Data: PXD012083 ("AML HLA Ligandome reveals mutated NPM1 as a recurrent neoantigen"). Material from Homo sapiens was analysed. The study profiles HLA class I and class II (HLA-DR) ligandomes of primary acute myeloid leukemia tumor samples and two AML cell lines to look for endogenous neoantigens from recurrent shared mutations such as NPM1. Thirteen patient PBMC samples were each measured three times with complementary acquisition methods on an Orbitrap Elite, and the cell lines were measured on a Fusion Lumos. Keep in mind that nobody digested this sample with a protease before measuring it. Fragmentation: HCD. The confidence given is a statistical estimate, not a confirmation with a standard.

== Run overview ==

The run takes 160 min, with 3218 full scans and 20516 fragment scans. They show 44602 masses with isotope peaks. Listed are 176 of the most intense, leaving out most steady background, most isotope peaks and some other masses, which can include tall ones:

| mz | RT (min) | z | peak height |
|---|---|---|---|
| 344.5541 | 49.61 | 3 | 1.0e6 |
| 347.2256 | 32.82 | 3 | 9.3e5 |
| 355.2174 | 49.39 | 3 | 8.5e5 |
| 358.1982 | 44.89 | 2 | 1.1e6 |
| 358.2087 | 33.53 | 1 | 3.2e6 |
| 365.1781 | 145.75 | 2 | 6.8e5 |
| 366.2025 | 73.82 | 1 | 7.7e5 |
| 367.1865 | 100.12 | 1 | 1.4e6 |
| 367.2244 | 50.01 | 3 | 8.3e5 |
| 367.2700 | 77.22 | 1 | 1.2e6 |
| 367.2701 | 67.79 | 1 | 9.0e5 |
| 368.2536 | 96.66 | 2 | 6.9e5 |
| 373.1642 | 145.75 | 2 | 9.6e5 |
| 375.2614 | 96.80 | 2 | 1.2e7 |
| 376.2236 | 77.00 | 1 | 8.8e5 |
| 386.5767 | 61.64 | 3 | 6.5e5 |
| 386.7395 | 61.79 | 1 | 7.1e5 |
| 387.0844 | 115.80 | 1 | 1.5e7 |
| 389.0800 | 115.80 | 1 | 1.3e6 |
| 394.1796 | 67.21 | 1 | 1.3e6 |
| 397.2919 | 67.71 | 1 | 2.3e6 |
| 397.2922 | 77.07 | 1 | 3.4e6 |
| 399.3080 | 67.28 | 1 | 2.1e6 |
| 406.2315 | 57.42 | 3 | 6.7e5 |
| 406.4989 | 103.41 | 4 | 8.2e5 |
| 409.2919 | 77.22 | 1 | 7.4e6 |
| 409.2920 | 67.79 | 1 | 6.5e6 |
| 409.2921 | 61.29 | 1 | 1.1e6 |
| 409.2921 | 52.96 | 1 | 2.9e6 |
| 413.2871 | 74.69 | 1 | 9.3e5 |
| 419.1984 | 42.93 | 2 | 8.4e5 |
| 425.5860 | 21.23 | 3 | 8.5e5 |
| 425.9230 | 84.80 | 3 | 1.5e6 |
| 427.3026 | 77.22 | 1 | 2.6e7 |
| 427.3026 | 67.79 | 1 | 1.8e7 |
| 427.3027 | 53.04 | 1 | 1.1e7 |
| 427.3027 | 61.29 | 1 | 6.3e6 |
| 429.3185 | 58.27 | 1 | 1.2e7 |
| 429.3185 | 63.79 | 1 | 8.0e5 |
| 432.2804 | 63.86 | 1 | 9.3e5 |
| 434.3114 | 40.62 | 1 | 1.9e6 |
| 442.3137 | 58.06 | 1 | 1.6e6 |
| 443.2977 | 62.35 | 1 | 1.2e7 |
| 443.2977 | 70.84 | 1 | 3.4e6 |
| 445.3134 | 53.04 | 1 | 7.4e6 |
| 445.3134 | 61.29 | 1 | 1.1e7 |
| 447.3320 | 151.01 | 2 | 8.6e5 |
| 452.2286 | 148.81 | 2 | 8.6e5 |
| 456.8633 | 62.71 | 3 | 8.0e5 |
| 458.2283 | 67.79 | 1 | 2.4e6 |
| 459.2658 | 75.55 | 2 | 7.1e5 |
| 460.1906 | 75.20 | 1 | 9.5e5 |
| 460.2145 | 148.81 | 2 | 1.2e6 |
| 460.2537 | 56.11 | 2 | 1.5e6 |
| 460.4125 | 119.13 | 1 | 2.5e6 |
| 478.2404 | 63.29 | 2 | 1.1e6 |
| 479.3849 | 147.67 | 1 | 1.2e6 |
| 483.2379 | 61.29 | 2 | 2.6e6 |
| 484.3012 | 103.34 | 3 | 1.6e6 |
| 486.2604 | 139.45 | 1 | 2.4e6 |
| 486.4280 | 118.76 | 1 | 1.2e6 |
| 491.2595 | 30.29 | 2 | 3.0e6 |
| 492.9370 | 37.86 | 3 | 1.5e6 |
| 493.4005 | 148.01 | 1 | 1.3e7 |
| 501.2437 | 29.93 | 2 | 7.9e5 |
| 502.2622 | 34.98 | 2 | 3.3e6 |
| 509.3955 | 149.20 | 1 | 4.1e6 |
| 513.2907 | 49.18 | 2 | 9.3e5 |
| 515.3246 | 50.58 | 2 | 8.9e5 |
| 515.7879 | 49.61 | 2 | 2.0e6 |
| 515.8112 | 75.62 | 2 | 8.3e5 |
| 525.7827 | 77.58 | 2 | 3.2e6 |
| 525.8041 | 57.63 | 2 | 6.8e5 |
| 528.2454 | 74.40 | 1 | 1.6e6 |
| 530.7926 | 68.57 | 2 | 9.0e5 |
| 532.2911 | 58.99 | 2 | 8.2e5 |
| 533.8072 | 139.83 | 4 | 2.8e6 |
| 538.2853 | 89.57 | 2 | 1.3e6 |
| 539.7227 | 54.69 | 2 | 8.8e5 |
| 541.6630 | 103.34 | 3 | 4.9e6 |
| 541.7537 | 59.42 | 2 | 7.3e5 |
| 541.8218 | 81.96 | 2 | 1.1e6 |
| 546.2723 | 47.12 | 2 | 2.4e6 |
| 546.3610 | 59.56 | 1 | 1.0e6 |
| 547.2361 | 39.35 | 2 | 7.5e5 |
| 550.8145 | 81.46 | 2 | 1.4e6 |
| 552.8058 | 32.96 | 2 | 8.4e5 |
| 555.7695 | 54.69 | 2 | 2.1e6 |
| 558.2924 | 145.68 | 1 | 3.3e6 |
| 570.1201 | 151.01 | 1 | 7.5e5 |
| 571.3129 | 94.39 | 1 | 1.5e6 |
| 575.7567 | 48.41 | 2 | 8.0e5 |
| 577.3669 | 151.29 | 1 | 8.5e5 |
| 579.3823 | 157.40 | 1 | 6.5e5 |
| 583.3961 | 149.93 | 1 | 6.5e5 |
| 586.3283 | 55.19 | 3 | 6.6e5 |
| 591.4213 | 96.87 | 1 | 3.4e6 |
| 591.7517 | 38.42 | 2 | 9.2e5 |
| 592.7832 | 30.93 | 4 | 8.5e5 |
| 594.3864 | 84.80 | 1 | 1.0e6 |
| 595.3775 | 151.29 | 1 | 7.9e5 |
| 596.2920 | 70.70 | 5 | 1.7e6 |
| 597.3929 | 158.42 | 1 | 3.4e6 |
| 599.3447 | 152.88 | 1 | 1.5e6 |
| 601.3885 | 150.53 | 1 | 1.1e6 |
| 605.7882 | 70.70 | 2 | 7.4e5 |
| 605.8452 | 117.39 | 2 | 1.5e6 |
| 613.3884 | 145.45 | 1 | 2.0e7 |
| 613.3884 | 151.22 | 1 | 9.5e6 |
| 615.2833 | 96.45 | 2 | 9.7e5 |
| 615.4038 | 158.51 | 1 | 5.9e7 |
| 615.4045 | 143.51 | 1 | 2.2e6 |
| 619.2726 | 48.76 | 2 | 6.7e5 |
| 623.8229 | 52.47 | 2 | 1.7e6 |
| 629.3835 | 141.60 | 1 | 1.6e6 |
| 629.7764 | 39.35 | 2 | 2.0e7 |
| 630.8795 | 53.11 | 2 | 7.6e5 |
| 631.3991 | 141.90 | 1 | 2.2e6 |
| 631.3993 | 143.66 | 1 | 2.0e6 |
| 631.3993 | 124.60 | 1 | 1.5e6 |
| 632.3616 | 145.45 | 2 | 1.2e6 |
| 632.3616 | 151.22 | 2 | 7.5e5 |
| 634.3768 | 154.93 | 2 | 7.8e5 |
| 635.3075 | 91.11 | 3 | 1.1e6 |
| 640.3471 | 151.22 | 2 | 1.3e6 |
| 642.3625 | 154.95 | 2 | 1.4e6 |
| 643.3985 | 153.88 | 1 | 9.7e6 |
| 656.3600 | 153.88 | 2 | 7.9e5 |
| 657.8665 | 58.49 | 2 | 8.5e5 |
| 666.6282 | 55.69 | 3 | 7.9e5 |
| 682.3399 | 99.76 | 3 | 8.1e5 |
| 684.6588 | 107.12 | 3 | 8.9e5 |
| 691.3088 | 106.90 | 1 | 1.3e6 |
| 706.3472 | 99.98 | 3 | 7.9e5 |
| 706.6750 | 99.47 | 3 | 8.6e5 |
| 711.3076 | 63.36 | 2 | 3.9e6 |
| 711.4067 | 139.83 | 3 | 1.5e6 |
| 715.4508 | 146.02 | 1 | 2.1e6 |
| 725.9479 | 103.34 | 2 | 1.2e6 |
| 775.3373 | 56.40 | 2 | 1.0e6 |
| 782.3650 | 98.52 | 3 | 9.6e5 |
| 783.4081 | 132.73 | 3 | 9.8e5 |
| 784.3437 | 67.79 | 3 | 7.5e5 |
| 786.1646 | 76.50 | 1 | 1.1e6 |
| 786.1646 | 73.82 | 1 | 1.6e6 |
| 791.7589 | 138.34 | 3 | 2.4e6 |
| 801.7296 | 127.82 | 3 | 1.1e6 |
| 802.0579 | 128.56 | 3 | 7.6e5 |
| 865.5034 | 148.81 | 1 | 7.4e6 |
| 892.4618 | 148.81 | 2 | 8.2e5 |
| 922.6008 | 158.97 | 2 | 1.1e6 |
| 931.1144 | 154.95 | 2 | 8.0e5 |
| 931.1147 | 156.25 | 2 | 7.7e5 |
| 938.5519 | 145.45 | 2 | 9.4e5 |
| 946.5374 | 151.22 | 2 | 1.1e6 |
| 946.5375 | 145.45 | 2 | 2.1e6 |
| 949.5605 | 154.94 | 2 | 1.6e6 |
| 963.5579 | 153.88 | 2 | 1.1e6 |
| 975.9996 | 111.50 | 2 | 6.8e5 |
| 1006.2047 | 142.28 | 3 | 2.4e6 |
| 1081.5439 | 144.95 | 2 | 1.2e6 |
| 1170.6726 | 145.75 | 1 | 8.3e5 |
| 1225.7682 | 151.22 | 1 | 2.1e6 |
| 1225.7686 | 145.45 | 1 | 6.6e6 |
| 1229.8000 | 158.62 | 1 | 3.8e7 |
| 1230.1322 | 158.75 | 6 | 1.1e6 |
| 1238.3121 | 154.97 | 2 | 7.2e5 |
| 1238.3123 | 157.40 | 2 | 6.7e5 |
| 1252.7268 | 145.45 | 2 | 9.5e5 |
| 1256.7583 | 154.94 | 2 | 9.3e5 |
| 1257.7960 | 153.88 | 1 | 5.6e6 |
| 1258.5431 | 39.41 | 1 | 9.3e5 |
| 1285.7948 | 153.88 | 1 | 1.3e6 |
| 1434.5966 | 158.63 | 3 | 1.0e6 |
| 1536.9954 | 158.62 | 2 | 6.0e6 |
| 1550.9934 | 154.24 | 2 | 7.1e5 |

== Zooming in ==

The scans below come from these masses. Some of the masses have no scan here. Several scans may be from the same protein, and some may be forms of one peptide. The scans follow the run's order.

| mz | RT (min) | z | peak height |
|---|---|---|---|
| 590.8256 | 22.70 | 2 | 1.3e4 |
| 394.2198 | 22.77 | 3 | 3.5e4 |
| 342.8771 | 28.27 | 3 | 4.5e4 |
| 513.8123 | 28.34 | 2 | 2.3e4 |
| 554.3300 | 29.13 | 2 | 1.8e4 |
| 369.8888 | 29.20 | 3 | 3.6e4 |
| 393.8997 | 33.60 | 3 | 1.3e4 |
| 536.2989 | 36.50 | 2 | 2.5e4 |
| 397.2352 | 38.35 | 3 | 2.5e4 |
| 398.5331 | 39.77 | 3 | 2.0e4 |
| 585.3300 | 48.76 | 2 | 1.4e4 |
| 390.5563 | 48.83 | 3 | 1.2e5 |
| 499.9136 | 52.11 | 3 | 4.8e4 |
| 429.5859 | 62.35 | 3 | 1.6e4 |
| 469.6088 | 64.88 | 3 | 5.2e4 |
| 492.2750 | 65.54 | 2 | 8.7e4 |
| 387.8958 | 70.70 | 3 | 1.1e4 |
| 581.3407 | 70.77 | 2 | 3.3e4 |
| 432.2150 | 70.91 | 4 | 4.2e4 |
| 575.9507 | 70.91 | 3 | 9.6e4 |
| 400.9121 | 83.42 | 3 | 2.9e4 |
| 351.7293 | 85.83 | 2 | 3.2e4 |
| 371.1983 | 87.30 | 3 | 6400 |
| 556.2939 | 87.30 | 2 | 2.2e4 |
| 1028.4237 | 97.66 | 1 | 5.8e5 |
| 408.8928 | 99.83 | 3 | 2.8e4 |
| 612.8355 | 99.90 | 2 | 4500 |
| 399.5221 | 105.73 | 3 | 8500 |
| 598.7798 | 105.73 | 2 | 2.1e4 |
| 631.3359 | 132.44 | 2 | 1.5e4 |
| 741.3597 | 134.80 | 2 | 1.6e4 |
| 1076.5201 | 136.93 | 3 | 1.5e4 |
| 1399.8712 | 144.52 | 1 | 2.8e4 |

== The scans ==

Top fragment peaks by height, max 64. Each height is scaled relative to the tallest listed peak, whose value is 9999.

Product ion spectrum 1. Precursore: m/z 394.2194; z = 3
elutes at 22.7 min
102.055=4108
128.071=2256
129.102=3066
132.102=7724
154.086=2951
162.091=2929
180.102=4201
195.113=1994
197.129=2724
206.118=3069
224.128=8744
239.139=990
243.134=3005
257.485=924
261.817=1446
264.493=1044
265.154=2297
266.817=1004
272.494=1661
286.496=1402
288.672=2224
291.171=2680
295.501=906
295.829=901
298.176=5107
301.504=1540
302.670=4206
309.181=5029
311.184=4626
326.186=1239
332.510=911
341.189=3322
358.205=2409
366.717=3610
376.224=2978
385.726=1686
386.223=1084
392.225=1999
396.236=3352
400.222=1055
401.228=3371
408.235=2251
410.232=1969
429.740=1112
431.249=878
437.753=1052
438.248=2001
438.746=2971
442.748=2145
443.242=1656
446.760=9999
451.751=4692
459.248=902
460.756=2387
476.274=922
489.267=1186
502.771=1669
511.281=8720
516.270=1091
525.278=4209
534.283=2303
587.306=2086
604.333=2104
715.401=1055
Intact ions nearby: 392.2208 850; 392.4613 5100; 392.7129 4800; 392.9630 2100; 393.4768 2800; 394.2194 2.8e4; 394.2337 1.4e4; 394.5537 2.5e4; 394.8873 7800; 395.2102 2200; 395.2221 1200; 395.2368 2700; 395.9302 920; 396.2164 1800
Peak labels:
102.055 E immonium
132.102 y1
243.134 y2-H2O
302.670 b4++
358.205 b5-NH3++
366.717 b5++
401.228 b6-H2O++
410.232 b6++
451.751 b7-H2O++
459.248 b3-NH3
460.756 b7++
476.274 b3
516.270 b8-H2O++
525.278 b8++
587.306 b4-NH3
604.333 b4
715.401 b5-NH3
Best candidate: RRYQKSTEL
Certainty: very strong
Source protein: Histone H3.1 (H3C1, P68431) (or a close relative)

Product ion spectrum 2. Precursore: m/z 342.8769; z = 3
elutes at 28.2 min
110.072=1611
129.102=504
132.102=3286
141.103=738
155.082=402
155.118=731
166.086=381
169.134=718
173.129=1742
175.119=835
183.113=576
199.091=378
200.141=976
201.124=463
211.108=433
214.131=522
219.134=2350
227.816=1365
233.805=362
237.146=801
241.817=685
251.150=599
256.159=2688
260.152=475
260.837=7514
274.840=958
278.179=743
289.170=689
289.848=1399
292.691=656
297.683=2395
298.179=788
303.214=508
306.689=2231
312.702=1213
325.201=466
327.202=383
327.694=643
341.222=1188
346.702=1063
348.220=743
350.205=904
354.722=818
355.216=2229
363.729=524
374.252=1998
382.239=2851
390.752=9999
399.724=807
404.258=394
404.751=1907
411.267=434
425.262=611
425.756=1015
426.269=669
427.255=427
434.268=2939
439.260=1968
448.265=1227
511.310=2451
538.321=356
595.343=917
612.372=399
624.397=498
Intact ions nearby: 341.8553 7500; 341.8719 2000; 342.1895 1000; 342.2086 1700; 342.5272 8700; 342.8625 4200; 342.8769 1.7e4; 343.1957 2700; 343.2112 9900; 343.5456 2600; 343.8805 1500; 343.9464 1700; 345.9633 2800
Peak labels:
132.102 y1
201.124 y2-H2O
214.131 b3++
219.134 y2
278.179 b4++
297.683 b5-H2O++
298.179 b5-NH3++
306.689 b5++
346.702 b6-NH3++
355.216 b6++
404.751 b7++
427.255 b3
439.260 b8-H2O++
448.265 b8++
538.321 b4-NH3
595.343 b5-NH3
612.372 b5
Best candidate: RRNKGPVSI
Certainty: very strong
Source protein: Splicing factor 3A subunit 1 (SF3A1, Q15459)

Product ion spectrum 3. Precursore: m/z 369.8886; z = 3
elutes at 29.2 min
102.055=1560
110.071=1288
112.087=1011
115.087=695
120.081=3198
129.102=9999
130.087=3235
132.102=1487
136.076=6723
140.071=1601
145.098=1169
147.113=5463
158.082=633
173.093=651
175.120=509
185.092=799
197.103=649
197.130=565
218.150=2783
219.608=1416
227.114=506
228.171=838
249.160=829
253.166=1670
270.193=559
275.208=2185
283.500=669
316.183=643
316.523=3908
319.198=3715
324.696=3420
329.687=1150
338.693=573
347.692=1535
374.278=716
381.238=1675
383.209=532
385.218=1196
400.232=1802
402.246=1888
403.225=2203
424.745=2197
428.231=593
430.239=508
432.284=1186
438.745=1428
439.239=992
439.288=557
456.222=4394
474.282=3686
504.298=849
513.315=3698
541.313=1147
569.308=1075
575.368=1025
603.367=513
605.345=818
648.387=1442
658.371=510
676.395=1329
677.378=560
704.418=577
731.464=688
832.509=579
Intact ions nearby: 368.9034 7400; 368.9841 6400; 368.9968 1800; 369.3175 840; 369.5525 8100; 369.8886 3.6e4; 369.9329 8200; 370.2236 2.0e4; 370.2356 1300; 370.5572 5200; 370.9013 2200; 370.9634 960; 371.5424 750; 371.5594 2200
Peak labels:
112.087 R-NH3 immonium
129.102 y1-H2O
130.087 y1-NH3
136.076 Y immonium
147.113 y1
218.150 y2
253.166 b2-NH3
270.193 b2
319.198 y3
329.687 b5-H2O++
338.693 b5++
385.218 b3
400.232 int RDK
432.284 y4
513.315 b4
658.371 b5-H2O
Best candidate: IRDKYITAK
Certainty: very strong
Source protein: Transcription elongation regulator 1 (TCERG1, O14776)

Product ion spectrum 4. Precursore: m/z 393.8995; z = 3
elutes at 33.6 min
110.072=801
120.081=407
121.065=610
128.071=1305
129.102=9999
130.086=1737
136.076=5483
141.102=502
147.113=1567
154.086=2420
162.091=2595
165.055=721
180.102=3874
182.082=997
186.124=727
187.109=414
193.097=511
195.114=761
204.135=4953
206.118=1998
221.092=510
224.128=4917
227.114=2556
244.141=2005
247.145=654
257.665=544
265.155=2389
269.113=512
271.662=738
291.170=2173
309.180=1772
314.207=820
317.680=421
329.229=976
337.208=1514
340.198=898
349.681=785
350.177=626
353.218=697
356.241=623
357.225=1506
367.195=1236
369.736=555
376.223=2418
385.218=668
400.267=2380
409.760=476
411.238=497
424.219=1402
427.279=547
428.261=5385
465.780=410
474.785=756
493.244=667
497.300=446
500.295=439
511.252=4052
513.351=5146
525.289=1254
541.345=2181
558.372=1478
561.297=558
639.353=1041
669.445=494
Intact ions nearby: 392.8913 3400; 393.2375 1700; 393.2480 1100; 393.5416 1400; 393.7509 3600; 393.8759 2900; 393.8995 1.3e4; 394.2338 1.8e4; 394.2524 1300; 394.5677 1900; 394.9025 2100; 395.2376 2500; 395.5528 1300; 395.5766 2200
Peak labels:
129.102 y1-H2O
130.086 y1-NH3
136.076 Y immonium
147.113 y1
186.124 y2-H2O
187.109 y2-NH3
193.097 int GY-CO
204.135 y2
221.092 int GY
227.114 b2-NH3
244.141 b2
329.229 a3
340.198 b3-NH3
357.225 b3
367.195 y3
369.736 b7-H2O++
400.267 a4
411.238 b4-NH3
424.219 y4
428.261 b4
493.244 y5-H2O
511.252 y5
513.351 a5
541.345 b5
639.353 y6
669.445 b6
Best candidate: SRIALKSGYGK
Certainty: very strong
Source protein: Protein FRG1 (FRG1, Q14331)

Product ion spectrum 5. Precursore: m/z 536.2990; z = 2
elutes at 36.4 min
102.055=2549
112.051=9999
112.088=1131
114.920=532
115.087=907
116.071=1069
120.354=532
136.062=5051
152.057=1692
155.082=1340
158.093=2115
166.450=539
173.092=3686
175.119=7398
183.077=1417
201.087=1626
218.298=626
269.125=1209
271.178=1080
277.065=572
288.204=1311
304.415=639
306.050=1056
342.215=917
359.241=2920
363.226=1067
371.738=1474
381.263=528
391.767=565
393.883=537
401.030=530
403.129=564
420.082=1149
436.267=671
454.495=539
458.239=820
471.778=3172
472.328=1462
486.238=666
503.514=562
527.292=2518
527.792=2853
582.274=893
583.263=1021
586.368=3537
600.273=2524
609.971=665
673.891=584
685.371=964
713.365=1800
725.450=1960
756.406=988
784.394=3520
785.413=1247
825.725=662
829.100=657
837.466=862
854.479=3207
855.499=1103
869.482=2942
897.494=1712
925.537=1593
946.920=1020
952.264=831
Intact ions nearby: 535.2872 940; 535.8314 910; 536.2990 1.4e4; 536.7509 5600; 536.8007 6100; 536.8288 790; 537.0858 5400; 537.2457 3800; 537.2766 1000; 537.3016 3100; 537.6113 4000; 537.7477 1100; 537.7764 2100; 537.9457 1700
Peak labels:
102.055 a1
112.088 R-NH3 immonium
158.093 y1-NH3
173.092 a2
175.119 y1
183.077 b2-H2O
201.087 b2
271.178 y2-NH3
288.204 y2
342.215 y3-NH3
359.241 y3
363.226 y6-NH3++
371.738 y6++
436.267 y7++
458.239 a4
471.778 y8++
472.328 y4
486.238 b4
527.292 precursor-H2O++
527.792 precursor-NH3++
586.368 y5
600.273 b5
713.365 b6
725.450 y6-NH3
756.406 a7
784.394 b7
854.479 y7-NH3
869.482 a8
897.494 b8
Best candidate: EAERNIALR
Certainty: very strong
Source protein: E3 SUMO-protein ligase RanBP2 (RANBP2, P49792) (or a close relative)

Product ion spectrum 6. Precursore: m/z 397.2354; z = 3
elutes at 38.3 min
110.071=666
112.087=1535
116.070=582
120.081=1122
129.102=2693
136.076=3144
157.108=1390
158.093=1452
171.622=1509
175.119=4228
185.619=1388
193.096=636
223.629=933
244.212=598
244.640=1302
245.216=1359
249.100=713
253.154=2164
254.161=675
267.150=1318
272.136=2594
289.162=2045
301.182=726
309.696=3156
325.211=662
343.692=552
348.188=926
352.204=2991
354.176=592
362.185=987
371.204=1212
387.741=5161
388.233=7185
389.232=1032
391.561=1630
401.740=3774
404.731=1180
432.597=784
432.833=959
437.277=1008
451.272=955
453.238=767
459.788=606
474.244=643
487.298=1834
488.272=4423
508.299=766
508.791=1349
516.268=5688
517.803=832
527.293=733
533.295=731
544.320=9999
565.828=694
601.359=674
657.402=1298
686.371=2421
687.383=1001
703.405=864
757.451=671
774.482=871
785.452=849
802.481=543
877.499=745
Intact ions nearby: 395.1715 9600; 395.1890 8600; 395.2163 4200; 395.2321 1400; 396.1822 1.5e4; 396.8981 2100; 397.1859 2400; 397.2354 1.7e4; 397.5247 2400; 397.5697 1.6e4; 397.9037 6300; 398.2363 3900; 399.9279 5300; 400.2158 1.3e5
Peak labels:
112.087 R-NH3 immonium
136.076 Y immonium
157.108 b2++
158.093 y1-NH3
175.119 y1
185.619 b3++
267.150 b4++
272.136 y2-NH3
289.162 y2
343.692 b6-NH3++
352.204 b6++
371.204 y3-NH3
388.233 y3
391.561 precursor-NH3+++
401.740 b7++
451.272 b8++
487.298 y4
508.299 b9++
508.791 y9-NH3++
516.268 b4-NH3
527.293 y5-NH3
533.295 b4
544.320 y5
657.402 y6
686.371 b6-NH3
703.405 b6
785.452 b7-NH3
802.481 b7
877.499 y8
Best candidate: RRGYIGVVNR
Certainty: very strong
Source protein: Dynamin-2 (DNM2, P50570) (or a close relative)

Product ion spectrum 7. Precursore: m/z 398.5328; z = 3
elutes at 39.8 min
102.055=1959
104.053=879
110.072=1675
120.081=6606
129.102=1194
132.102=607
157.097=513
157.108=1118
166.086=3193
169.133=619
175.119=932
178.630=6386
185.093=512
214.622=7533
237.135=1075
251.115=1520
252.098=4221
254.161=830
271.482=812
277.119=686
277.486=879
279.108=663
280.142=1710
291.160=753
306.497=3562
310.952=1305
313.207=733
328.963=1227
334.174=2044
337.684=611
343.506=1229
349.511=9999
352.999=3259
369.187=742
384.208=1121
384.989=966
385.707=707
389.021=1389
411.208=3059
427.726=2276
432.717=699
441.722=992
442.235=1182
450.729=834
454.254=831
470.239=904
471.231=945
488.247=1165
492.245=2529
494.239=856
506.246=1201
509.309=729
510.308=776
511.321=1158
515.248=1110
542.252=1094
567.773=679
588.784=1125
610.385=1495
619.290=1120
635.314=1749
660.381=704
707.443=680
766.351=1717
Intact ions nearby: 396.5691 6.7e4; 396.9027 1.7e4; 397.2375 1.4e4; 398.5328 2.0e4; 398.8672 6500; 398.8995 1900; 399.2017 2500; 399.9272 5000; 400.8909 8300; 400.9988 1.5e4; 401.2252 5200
Peak labels:
102.055 E immonium
104.053 M immonium
120.081 F immonium
157.108 b2++
166.086 y1
214.622 b3++
277.119 y2-H2O
280.142 b4++
313.207 b2
411.208 b3-NH3
441.722 b7-NH3++
506.246 b8-NH3++
542.252 b4-NH3
635.314 y5
766.351 y6
Best candidate: RRDMPRSEF
Certainty: very strong
Source protein: Transport and Golgi organization protein 1 homolog (MIA3, Q5JRA6)

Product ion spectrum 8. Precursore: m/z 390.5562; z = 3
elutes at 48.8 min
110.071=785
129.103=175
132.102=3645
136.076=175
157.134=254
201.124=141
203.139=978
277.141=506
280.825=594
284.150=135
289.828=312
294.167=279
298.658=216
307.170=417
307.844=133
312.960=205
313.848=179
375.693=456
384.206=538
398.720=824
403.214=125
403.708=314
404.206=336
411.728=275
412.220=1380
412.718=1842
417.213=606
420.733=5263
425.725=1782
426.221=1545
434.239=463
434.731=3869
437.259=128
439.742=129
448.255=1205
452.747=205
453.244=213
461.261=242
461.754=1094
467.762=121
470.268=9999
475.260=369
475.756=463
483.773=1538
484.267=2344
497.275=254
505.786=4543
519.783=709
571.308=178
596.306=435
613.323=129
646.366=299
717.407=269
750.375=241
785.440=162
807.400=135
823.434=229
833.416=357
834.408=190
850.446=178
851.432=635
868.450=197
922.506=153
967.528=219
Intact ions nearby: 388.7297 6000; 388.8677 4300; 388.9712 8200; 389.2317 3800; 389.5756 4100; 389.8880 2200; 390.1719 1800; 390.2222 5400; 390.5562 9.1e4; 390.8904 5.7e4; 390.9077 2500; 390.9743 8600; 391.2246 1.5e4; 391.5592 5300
Peak labels:
110.071 H immonium
132.102 y1
136.076 Y immonium
203.139 y2
277.141 b2-NH3
294.167 b2
298.658 b4-NH3++
307.170 b4++
375.693 b6-NH3++
384.206 b6++
425.725 b7-H2O++
426.221 b7-NH3++
434.731 b7++
475.260 b8-H2O++
475.756 b8-NH3++
484.267 b8++
519.783 b9++
596.306 b4-NH3
613.323 b4
750.375 b6-NH3
850.446 b7-H2O
851.432 b7-NH3
868.450 b7
967.528 b8
Best candidate: HRYRPGTVAL
Certainty: very strong
Source protein: Histone H3.1 (H3C1, P68431) (or a close relative)

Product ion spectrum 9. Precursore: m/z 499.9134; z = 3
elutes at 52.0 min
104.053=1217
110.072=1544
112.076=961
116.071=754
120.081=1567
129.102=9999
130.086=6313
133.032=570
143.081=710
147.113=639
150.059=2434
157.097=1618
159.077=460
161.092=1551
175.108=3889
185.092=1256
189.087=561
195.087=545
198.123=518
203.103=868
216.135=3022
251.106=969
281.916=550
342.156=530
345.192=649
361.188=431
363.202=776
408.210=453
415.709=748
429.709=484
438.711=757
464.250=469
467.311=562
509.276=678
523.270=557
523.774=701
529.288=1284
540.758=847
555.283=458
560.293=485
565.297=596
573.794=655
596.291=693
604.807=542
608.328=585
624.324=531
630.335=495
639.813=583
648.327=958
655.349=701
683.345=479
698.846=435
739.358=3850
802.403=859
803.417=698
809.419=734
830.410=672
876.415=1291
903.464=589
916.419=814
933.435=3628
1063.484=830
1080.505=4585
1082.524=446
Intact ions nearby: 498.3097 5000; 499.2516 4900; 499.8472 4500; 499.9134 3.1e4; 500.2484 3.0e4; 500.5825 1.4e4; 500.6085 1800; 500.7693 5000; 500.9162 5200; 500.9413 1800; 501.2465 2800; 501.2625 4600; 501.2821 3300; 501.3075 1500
Peak labels:
104.053 M immonium
110.072 H immonium
120.081 F immonium
150.059 y1
161.092 int TS-CO
175.108 a2
185.092 b2-H2O
189.087 int TS
195.087 int GH
198.123 int SK-H2O
203.103 b2
216.135 int SK
251.106 y2
342.156 int FGH
345.192 int SKF-H2O
363.202 int SKF
408.210 int GHGR
429.709 y7-H2O++
438.711 y7++
464.250 int TSKF
540.758 y9++
560.293 b10++
565.297 b5
596.291 y10-NH3++
604.807 y10++
624.324 b11++
639.813 y11-NH3++
648.327 y11++
698.846 y12++
739.358 y6
876.415 y7
916.419 y8-NH3
933.435 y8
1063.484 y9-NH3
1080.505 y9
Best candidate: TTSKFGHGRFQTM
Certainty: very strong
Source protein: Large ribosomal subunit protein uL3 (RPL3, P39023)

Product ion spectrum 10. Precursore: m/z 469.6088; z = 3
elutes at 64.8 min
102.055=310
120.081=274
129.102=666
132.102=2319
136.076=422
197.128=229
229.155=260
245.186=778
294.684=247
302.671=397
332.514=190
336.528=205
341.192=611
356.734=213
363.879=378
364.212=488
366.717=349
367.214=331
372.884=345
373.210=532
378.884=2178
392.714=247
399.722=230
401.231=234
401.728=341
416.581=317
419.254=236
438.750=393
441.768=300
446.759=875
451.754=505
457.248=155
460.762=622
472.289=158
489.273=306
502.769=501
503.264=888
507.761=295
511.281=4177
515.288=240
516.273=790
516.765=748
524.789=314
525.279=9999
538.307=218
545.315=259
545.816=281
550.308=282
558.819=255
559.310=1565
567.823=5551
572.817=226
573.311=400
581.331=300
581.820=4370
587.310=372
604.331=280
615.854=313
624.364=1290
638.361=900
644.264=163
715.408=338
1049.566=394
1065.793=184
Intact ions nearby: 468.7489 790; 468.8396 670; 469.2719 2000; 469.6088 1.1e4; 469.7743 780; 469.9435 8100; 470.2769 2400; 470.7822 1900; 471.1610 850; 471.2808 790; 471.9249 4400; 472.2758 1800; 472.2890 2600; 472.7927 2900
Compared with scan 1, this peptide measures about 226.17 Da heavier. Shared peaks include that scan's b4, b4++, b5++, b7++, b8++ and y1.
Peak labels:
102.055 E immonium
132.102 y1
136.076 Y immonium
245.186 y2
302.671 b4++
366.717 b5++
401.231 b6-H2O++
451.754 b7-H2O++
460.762 b7++
516.273 b8-H2O++
516.765 b8-NH3++
525.279 b8++
572.817 b9-H2O++
573.311 b9-NH3++
581.820 b9++
587.310 b4-NH3
604.331 b4
638.361 b10++
715.408 b5-NH3
Best candidate: RRYQKSTELLI
Certainty: very strong
Source protein: Histone H3.1 (H3C1, P68431) (or a close relative)

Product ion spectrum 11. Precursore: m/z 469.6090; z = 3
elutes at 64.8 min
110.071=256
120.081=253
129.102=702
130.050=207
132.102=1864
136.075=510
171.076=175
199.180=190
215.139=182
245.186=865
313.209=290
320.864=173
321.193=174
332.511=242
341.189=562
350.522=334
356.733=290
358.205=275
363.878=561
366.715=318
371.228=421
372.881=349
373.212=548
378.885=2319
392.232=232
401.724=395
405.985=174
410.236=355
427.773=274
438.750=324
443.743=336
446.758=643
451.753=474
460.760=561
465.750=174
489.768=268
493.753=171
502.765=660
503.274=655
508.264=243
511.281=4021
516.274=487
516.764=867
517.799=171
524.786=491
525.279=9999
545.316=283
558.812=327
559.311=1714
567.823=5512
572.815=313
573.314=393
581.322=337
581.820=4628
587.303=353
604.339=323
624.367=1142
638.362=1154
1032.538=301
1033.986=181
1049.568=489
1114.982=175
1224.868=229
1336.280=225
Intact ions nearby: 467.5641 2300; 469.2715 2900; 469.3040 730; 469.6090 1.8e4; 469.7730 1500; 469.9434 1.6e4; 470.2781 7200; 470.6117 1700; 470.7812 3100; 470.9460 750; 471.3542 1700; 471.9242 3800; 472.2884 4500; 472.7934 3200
Same precursor as scan 10 and at about the same time. Shared peaks include that scan's b4, b5++, b7++, b8++, b9++, b10++, y1 and y2.
Peak labels:
132.102 y1
136.075 Y immonium
245.186 y2
313.209 b2
358.205 b5-NH3++
366.715 b5++
401.724 b6-NH3++
410.236 b6++
451.753 b7-H2O++
460.760 b7++
516.274 b8-H2O++
516.764 b8-NH3++
525.279 b8++
572.815 b9-H2O++
573.314 b9-NH3++
581.820 b9++
587.303 b4-NH3
604.339 b4
638.362 b10++
1032.538 b8-NH3
1049.568 b8
Best candidate: RRYQKSTELLI
Certainty: very strong
Source protein: Histone H3.1 (H3C1, P68431) (or a close relative)

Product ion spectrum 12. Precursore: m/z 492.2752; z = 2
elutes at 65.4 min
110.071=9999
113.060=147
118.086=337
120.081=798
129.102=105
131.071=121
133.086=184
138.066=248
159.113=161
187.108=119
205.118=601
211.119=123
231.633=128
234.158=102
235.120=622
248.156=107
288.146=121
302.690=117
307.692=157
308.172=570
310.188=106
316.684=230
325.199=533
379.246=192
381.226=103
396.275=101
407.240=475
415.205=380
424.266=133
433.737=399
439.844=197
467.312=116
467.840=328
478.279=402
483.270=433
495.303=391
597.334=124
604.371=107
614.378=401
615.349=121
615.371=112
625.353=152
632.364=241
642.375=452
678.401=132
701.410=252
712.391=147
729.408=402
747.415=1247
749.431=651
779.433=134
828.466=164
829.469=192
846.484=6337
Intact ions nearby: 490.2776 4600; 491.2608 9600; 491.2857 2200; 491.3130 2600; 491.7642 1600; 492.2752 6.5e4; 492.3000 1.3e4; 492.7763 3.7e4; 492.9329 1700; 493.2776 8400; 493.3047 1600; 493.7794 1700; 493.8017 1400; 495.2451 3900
Peak labels:
110.071 H immonium
118.086 y1
120.081 F immonium
187.108 y2-H2O
205.118 y2
231.633 b4++
235.120 b2
288.146 b3-H2O
308.172 b6-NH3++
316.684 b6++
325.199 int PAR
424.266 int PARV
433.737 b8++
483.270 precursor-H2O++
495.303 int PARVA
604.371 a6
632.364 b6
642.375 int PARVAF
678.401 y6
749.431 y7
779.433 b7
828.466 y8-H2O
846.484 y8
Best candidate: HPARVAFSV
Certainty: very strong
Source protein: Large ribosomal subunit protein uL3 (RPL3, P39023)

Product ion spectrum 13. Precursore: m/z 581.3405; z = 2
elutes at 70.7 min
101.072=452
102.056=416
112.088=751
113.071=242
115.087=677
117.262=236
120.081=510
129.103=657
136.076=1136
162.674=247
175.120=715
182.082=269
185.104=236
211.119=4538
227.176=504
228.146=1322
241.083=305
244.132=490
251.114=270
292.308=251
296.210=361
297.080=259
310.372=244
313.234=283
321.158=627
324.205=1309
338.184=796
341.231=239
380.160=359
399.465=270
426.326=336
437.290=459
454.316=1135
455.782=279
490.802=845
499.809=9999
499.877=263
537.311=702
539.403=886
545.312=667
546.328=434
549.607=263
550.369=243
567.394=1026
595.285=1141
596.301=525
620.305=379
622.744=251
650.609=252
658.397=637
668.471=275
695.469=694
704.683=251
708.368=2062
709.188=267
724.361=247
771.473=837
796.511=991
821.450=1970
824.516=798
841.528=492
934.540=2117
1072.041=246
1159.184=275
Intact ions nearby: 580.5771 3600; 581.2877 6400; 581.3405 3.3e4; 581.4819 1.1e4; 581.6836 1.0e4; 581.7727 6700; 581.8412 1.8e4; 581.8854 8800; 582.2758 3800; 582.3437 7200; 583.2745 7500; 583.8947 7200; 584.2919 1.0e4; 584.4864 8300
Peak labels:
101.072 Q immonium
102.056 E immonium
112.088 R-NH3 immonium
136.076 Y immonium
182.082 y1
211.119 b2-NH3
227.176 int IL
228.146 b2
313.234 a3
321.158 y2-NH3
324.205 b3-NH3
338.184 y2
341.231 b3
437.290 b4-NH3
454.316 b4
490.802 b8++
537.311 y8-NH3++
539.403 a5
550.369 b5-NH3
567.394 b5
595.285 y4
695.469 b6
708.368 y5
821.450 y6
934.540 y7
Best candidate: ARILIQERY
Certainty: very strong
Source protein: Splicing factor 3A subunit 1 (SF3A1, Q15459)

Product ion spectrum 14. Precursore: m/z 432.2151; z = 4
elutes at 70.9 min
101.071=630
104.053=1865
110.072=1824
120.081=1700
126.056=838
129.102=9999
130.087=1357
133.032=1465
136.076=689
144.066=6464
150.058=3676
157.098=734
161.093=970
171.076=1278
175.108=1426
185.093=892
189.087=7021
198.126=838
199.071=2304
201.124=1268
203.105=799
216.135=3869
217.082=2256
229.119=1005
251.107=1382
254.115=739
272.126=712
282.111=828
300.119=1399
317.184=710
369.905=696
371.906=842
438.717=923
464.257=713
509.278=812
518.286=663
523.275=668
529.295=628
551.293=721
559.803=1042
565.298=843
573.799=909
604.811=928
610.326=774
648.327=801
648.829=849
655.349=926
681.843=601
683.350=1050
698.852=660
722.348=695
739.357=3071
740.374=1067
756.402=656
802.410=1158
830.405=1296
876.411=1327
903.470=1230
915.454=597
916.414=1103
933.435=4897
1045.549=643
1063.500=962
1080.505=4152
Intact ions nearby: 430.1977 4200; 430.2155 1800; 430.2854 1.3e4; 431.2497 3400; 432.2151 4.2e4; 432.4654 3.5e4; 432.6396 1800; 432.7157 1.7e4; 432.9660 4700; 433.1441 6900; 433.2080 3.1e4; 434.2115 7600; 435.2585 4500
Against scan 9, this peptide measures about 228.11 Da heavier. The peaks in common include scan 9's y6, y7, y7++, y8, y9, y10++, y11++ and y12++.
Peak labels:
101.071 Q immonium
104.053 M immonium
110.072 H immonium
120.081 F immonium
150.058 y1
201.124 a2
229.119 b2
251.107 y2
317.184 int TSK
438.717 y7++
604.811 y10++
648.327 y11++
648.829 y11++ 13C
698.852 y12++
739.357 y6
740.374 y13-H2O++
876.411 y7
916.414 y8-NH3
933.435 y8
1080.505 y9
Best candidate: IDTTSKFGHGRFQTM
Certainty: very strong
Source protein: Large ribosomal subunit protein uL3 (RPL3, P39023)

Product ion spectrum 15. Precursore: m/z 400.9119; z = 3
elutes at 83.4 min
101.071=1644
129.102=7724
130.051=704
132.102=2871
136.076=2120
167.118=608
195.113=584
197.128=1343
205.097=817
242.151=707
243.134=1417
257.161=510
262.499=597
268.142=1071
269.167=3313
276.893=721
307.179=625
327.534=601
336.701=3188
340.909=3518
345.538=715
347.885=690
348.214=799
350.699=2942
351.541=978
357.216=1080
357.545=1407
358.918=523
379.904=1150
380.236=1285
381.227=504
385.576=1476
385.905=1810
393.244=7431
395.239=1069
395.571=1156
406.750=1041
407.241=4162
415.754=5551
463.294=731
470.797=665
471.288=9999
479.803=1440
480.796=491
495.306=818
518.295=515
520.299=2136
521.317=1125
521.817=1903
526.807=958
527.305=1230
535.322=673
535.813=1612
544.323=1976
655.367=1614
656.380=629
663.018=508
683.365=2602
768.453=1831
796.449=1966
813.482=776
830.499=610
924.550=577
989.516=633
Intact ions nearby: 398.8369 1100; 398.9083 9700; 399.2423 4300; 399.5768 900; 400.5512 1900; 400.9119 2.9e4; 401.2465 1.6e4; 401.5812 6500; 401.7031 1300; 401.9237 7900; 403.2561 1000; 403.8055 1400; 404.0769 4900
Peak labels:
101.071 Q immonium
132.102 y1
136.076 Y immonium
242.151 y2-H2O
243.134 y2-NH3
268.142 b2
269.167 b4++
350.699 b5++
381.227 b3
395.239 precursor-NH3+++
395.571 precursor-NH3+++ 13C
407.241 b6++
471.288 b7++
520.299 b4-NH3
526.807 b8-NH3++
527.305 b8-NH3++ 13C
535.322 b8++
683.365 b5-NH3
796.449 b6-NH3
813.482 b6
924.550 b7-NH3
Best candidate: [-17.0265]-QRLRYIKQL
Certainty: very strong
Source protein: Deoxynucleoside triphosphate triphosphohydrolase SAMHD1 (SAMHD1, Q9Y3Z3)

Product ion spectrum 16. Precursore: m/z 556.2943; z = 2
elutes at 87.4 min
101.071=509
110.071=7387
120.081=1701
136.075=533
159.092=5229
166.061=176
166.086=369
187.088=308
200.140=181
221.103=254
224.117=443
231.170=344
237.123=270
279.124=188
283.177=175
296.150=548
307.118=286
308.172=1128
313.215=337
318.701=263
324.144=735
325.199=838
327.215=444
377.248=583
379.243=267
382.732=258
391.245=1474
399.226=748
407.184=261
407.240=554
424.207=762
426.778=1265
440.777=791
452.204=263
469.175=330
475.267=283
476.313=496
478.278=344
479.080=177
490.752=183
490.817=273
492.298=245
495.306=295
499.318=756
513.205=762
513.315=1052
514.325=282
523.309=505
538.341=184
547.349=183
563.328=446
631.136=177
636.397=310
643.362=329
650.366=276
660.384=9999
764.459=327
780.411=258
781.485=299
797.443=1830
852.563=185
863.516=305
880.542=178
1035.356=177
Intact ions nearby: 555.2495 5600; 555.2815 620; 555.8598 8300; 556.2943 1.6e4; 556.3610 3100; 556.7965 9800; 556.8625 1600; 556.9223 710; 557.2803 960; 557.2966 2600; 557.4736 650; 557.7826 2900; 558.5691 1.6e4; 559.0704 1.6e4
Peak labels:
101.071 a2
110.071 H immonium
120.081 F immonium
159.092 W immonium
166.086 y1
237.123 y2
296.150 int WH-CO
324.144 int WH
325.199 int PAR
327.215 int ARV
399.226 y7++
424.207 a4
452.204 b4
475.267 y4-NH3
492.298 y4
495.306 int PARVA
563.328 y5
643.362 y6-NH3
660.384 y6
780.411 y7-NH3
797.443 y7
Best candidate: GAWHPARVAF
Certainty: very strong
Source protein: Large ribosomal subunit protein uL3 (RPL3, P39023)

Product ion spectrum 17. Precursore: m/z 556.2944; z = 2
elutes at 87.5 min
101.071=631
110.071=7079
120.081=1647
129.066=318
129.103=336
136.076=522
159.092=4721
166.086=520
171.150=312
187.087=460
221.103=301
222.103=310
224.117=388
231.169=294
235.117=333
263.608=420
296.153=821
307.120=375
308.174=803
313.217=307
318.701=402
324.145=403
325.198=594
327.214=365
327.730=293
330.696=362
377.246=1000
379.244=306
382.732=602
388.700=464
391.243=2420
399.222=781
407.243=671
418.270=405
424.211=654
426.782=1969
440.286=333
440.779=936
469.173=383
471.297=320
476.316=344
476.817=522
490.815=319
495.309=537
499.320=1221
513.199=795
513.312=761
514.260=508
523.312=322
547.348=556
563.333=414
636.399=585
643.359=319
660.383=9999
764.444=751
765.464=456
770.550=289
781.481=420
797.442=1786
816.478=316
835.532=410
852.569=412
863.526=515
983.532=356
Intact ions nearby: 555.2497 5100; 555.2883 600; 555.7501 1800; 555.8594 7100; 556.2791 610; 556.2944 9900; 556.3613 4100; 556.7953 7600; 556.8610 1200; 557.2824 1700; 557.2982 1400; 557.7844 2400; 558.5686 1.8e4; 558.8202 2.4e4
Same precursor as scan 16 and at about the same time. The peaks in common include that scan's y1, y5, y6, y7 and y7++.
Peak labels:
101.071 a2
110.071 H immonium
120.081 F immonium
129.066 b2
159.092 W immonium
166.086 y1
235.117 int HP
296.153 int WH-CO
324.145 int WH
325.198 int PAR
327.214 int ARV
330.696 y6++
388.700 b7++
399.222 y7++
563.333 y5
643.359 y6-NH3
660.383 y6
797.442 y7
Best candidate: GAWHPARVAF
Certainty: very strong
Source protein: Large ribosomal subunit protein uL3 (RPL3, P39023)

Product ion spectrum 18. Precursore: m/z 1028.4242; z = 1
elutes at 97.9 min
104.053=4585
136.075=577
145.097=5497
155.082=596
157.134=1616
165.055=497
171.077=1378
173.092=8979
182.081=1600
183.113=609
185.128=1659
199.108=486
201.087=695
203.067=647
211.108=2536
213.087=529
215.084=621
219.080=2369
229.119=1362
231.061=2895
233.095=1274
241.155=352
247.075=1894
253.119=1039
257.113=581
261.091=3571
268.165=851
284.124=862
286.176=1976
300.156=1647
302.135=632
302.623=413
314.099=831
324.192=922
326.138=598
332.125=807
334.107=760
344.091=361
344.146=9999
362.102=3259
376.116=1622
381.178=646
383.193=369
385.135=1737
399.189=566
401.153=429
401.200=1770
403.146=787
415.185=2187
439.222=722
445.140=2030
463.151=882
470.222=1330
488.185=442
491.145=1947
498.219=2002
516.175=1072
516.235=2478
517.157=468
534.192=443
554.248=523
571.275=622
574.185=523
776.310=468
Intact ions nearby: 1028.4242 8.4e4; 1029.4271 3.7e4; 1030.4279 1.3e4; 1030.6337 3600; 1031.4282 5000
Peak labels:
104.053 M immonium
136.075 Y immonium
145.097 a2
173.092 b2
182.081 y1
253.119 y2
286.176 b3
300.156 int AID
344.146 int IDD
362.102 int DDM
376.116 int DME
383.193 b4-H2O
401.200 b4
415.185 int AIDD
491.145 int DDME
498.219 b5-H2O
516.235 b5
776.310 b7
Best candidate: TAIDDMEAY
Certainty: very strong
Source protein: Deoxynucleoside triphosphate triphosphohydrolase SAMHD1 (SAMHD1, Q9Y3Z3)

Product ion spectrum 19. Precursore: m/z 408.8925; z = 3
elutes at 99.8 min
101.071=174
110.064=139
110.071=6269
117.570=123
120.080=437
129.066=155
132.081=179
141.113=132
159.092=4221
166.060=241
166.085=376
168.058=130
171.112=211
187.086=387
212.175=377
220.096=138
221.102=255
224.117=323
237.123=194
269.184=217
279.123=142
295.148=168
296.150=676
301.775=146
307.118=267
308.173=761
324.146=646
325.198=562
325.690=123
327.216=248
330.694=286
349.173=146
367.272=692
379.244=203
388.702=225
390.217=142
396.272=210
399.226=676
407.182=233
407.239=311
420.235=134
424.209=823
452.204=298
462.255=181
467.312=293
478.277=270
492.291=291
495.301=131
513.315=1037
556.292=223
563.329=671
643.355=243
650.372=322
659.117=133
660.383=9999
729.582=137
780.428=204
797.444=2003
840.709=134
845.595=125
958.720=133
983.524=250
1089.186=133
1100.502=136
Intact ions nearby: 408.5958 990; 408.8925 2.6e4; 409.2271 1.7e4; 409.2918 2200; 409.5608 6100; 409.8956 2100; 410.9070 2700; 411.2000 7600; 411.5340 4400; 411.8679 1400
Compared with scan 17, this peptide measures about 113.08 Da heavier. Recurring here: that scan's y1, y5, y6, y6++, y7 and y7++.
Peak labels:
101.071 int GA-CO
110.071 H immonium
120.080 F immonium
129.066 int GA
159.092 W immonium
166.085 y1
171.112 b2
237.123 y2
296.150 int WH-CO
324.146 int WH
325.198 int PAR
327.216 int ARV
330.694 y6++
399.226 y7++
452.204 int GAWH
462.255 int HPAR
492.291 y4
495.301 int PARVA
556.292 y10++
563.329 y5
643.355 y6-NH3
660.383 y6
797.444 y7
983.524 y8
Best candidate: IGAWHPARVAF
Certainty: very strong
Source protein: Large ribosomal subunit protein uL3 (RPL3, P39023)

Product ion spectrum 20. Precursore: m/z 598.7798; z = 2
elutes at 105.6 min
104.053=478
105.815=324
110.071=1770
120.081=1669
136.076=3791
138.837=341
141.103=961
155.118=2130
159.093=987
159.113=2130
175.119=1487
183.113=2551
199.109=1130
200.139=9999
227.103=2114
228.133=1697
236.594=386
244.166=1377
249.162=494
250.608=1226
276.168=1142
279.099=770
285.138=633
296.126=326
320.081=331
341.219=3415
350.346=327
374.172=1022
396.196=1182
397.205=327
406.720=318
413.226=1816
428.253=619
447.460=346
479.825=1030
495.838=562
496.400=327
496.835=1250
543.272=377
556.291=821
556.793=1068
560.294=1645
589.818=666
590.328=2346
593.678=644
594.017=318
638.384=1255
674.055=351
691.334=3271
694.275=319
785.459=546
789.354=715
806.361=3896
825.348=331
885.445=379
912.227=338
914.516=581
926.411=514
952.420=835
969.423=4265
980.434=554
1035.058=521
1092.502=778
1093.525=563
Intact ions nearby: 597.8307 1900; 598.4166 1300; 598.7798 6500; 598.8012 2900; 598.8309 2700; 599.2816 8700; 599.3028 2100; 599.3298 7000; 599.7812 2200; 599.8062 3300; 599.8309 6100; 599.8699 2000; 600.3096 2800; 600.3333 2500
Peak labels:
104.053 M immonium
110.071 H immonium
120.081 F immonium
136.076 Y immonium
175.119 y1
200.139 a2
228.133 b2
276.168 y2
279.099 int YD
374.172 b3-NH3
396.196 y3-NH3
413.226 y3
543.272 y4-NH3
560.294 y4
691.334 y5
806.361 y6
969.423 y7
Best candidate: NLYDMFHTR
Certainty: very strong
Source protein: Deoxynucleoside triphosphate triphosphohydrolase SAMHD1 (SAMHD1, Q9Y3Z3)

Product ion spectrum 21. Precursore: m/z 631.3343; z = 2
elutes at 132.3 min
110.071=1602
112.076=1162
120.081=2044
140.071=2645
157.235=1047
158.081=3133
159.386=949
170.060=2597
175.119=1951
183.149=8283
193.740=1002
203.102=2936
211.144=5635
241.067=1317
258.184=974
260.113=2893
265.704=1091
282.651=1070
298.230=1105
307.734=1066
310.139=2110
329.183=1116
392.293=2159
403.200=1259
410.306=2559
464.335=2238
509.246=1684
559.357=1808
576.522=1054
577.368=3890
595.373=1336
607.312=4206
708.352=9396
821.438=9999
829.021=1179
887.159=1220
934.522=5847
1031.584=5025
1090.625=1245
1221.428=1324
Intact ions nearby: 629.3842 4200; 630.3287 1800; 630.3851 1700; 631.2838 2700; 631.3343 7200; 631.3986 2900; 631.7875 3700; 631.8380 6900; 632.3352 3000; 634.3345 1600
Peak labels: no assignments
Best candidate: no peptide assigned

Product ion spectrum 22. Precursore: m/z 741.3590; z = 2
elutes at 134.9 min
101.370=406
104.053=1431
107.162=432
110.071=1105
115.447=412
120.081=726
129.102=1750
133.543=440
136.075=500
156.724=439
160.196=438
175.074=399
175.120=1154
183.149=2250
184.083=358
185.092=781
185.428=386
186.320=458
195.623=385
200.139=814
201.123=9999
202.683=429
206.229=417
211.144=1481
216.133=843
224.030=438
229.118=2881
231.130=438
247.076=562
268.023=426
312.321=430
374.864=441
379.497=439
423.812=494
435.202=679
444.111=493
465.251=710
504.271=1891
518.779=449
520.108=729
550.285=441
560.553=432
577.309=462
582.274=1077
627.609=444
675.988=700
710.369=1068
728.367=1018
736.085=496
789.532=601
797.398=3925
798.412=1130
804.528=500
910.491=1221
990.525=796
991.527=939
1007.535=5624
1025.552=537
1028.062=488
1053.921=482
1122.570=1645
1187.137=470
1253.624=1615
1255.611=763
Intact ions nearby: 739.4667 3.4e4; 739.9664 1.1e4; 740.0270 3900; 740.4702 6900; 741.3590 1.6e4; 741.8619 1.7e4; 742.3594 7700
Peak labels:
104.053 M immonium
120.081 F immonium
175.120 y1
183.149 int PI-CO
201.123 a2
211.144 int PI
216.133 int SK
229.118 b2
247.076 int MD
435.202 y3
504.271 y8++
582.274 y4
710.369 y5
797.398 y6
910.491 y7
990.525 y8-NH3
991.527 y8-NH3 13C
1007.535 y8
1122.570 y9
1253.624 y10
Best candidate: DIMDPISKFMER
Certainty: very strong
Source protein: Serine/threonine-protein phosphatase 4 regulatory subunit 3A (PPP4R3A, Q6IN85)

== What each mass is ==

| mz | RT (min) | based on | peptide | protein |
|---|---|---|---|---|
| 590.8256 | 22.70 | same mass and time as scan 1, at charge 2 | RRYQKSTEL | H3C1 (or a close relative) |
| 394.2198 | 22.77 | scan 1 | RRYQKSTEL | H3C1 (or a close relative) |
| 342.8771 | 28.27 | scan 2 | RRNKGPVSI | SF3A1 |
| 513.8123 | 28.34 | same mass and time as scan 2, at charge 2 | RRNKGPVSI | SF3A1 |
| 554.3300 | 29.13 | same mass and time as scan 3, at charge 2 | IRDKYITAK | TCERG1 |
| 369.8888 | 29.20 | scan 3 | IRDKYITAK | TCERG1 |
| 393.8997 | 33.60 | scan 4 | SRIALKSGYGK | FRG1 |
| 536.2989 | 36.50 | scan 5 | EAERNIALR | RANBP2 (or a close relative) |
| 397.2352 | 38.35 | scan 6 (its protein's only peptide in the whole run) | RRGYIGVVNR | DNM2 (or a close relative) (rests on one peptide) |
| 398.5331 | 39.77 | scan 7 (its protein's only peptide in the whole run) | RRDMPRSEF | MIA3 (rests on one peptide) |
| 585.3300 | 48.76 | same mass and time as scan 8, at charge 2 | HRYRPGTVAL | H3C1 (or a close relative) |
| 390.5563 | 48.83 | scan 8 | HRYRPGTVAL | H3C1 (or a close relative) |
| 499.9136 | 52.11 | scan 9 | TTSKFGHGRFQTM | RPL3 |
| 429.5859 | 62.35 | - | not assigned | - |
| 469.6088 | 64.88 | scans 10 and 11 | RRYQKSTELLI | H3C1 (or a close relative) |
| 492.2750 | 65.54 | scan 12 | HPARVAFSV | RPL3 |
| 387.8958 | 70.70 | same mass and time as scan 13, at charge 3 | ARILIQERY | SF3A1 |
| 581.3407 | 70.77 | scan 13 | ARILIQERY | SF3A1 |
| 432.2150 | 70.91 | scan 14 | IDTTSKFGHGRFQTM | RPL3 |
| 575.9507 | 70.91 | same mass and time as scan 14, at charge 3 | IDTTSKFGHGRFQTM | RPL3 |
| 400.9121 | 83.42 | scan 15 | [-17.0265]-QRLRYIKQL | SAMHD1 |
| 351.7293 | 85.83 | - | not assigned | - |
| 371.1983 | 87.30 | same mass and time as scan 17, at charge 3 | GAWHPARVAF | RPL3 |
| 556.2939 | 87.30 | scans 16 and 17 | GAWHPARVAF | RPL3 |
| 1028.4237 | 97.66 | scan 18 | TAIDDMEAY | SAMHD1 |
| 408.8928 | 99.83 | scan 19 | IGAWHPARVAF | RPL3 |
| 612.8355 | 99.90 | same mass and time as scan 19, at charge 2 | IGAWHPARVAF | RPL3 |
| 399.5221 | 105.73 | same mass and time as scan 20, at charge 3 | NLYDMFHTR | SAMHD1 |
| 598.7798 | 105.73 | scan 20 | NLYDMFHTR | SAMHD1 |
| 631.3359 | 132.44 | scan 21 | not assigned | - |
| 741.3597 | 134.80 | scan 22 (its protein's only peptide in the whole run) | DIMDPISKFMER | PPP4R3A (rests on one peptide) |
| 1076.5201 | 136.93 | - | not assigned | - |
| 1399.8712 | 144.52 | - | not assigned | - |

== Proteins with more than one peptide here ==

- Scans 1, 8, 10 and 11: 3 peptides of Histone H3.1 (H3C1, P68431). These scans cover residues 40-49 and 53-63 of its 136 residues. Each could also come from a close relative.
- Scans 2 and 13: 2 peptides of Splicing factor 3A subunit 1 (SF3A1, Q15459). These scans cover residues 306-314 and 699-707 of its 793 residues.
- Scans 9, 12, 14, 16, 17 and 19: 5 peptides of Large ribosomal subunit protein uL3 (RPL3, P39023). These scans cover residues 254-266 and 368-382 of its 403 residues.
- Scans 15, 18 and 20: 3 peptides of Deoxynucleoside triphosphate triphosphohydrolase SAMHD1 (SAMHD1, Q9Y3Z3). These scans cover residues 142-150, 358-366 and 411-419 of its 626 residues.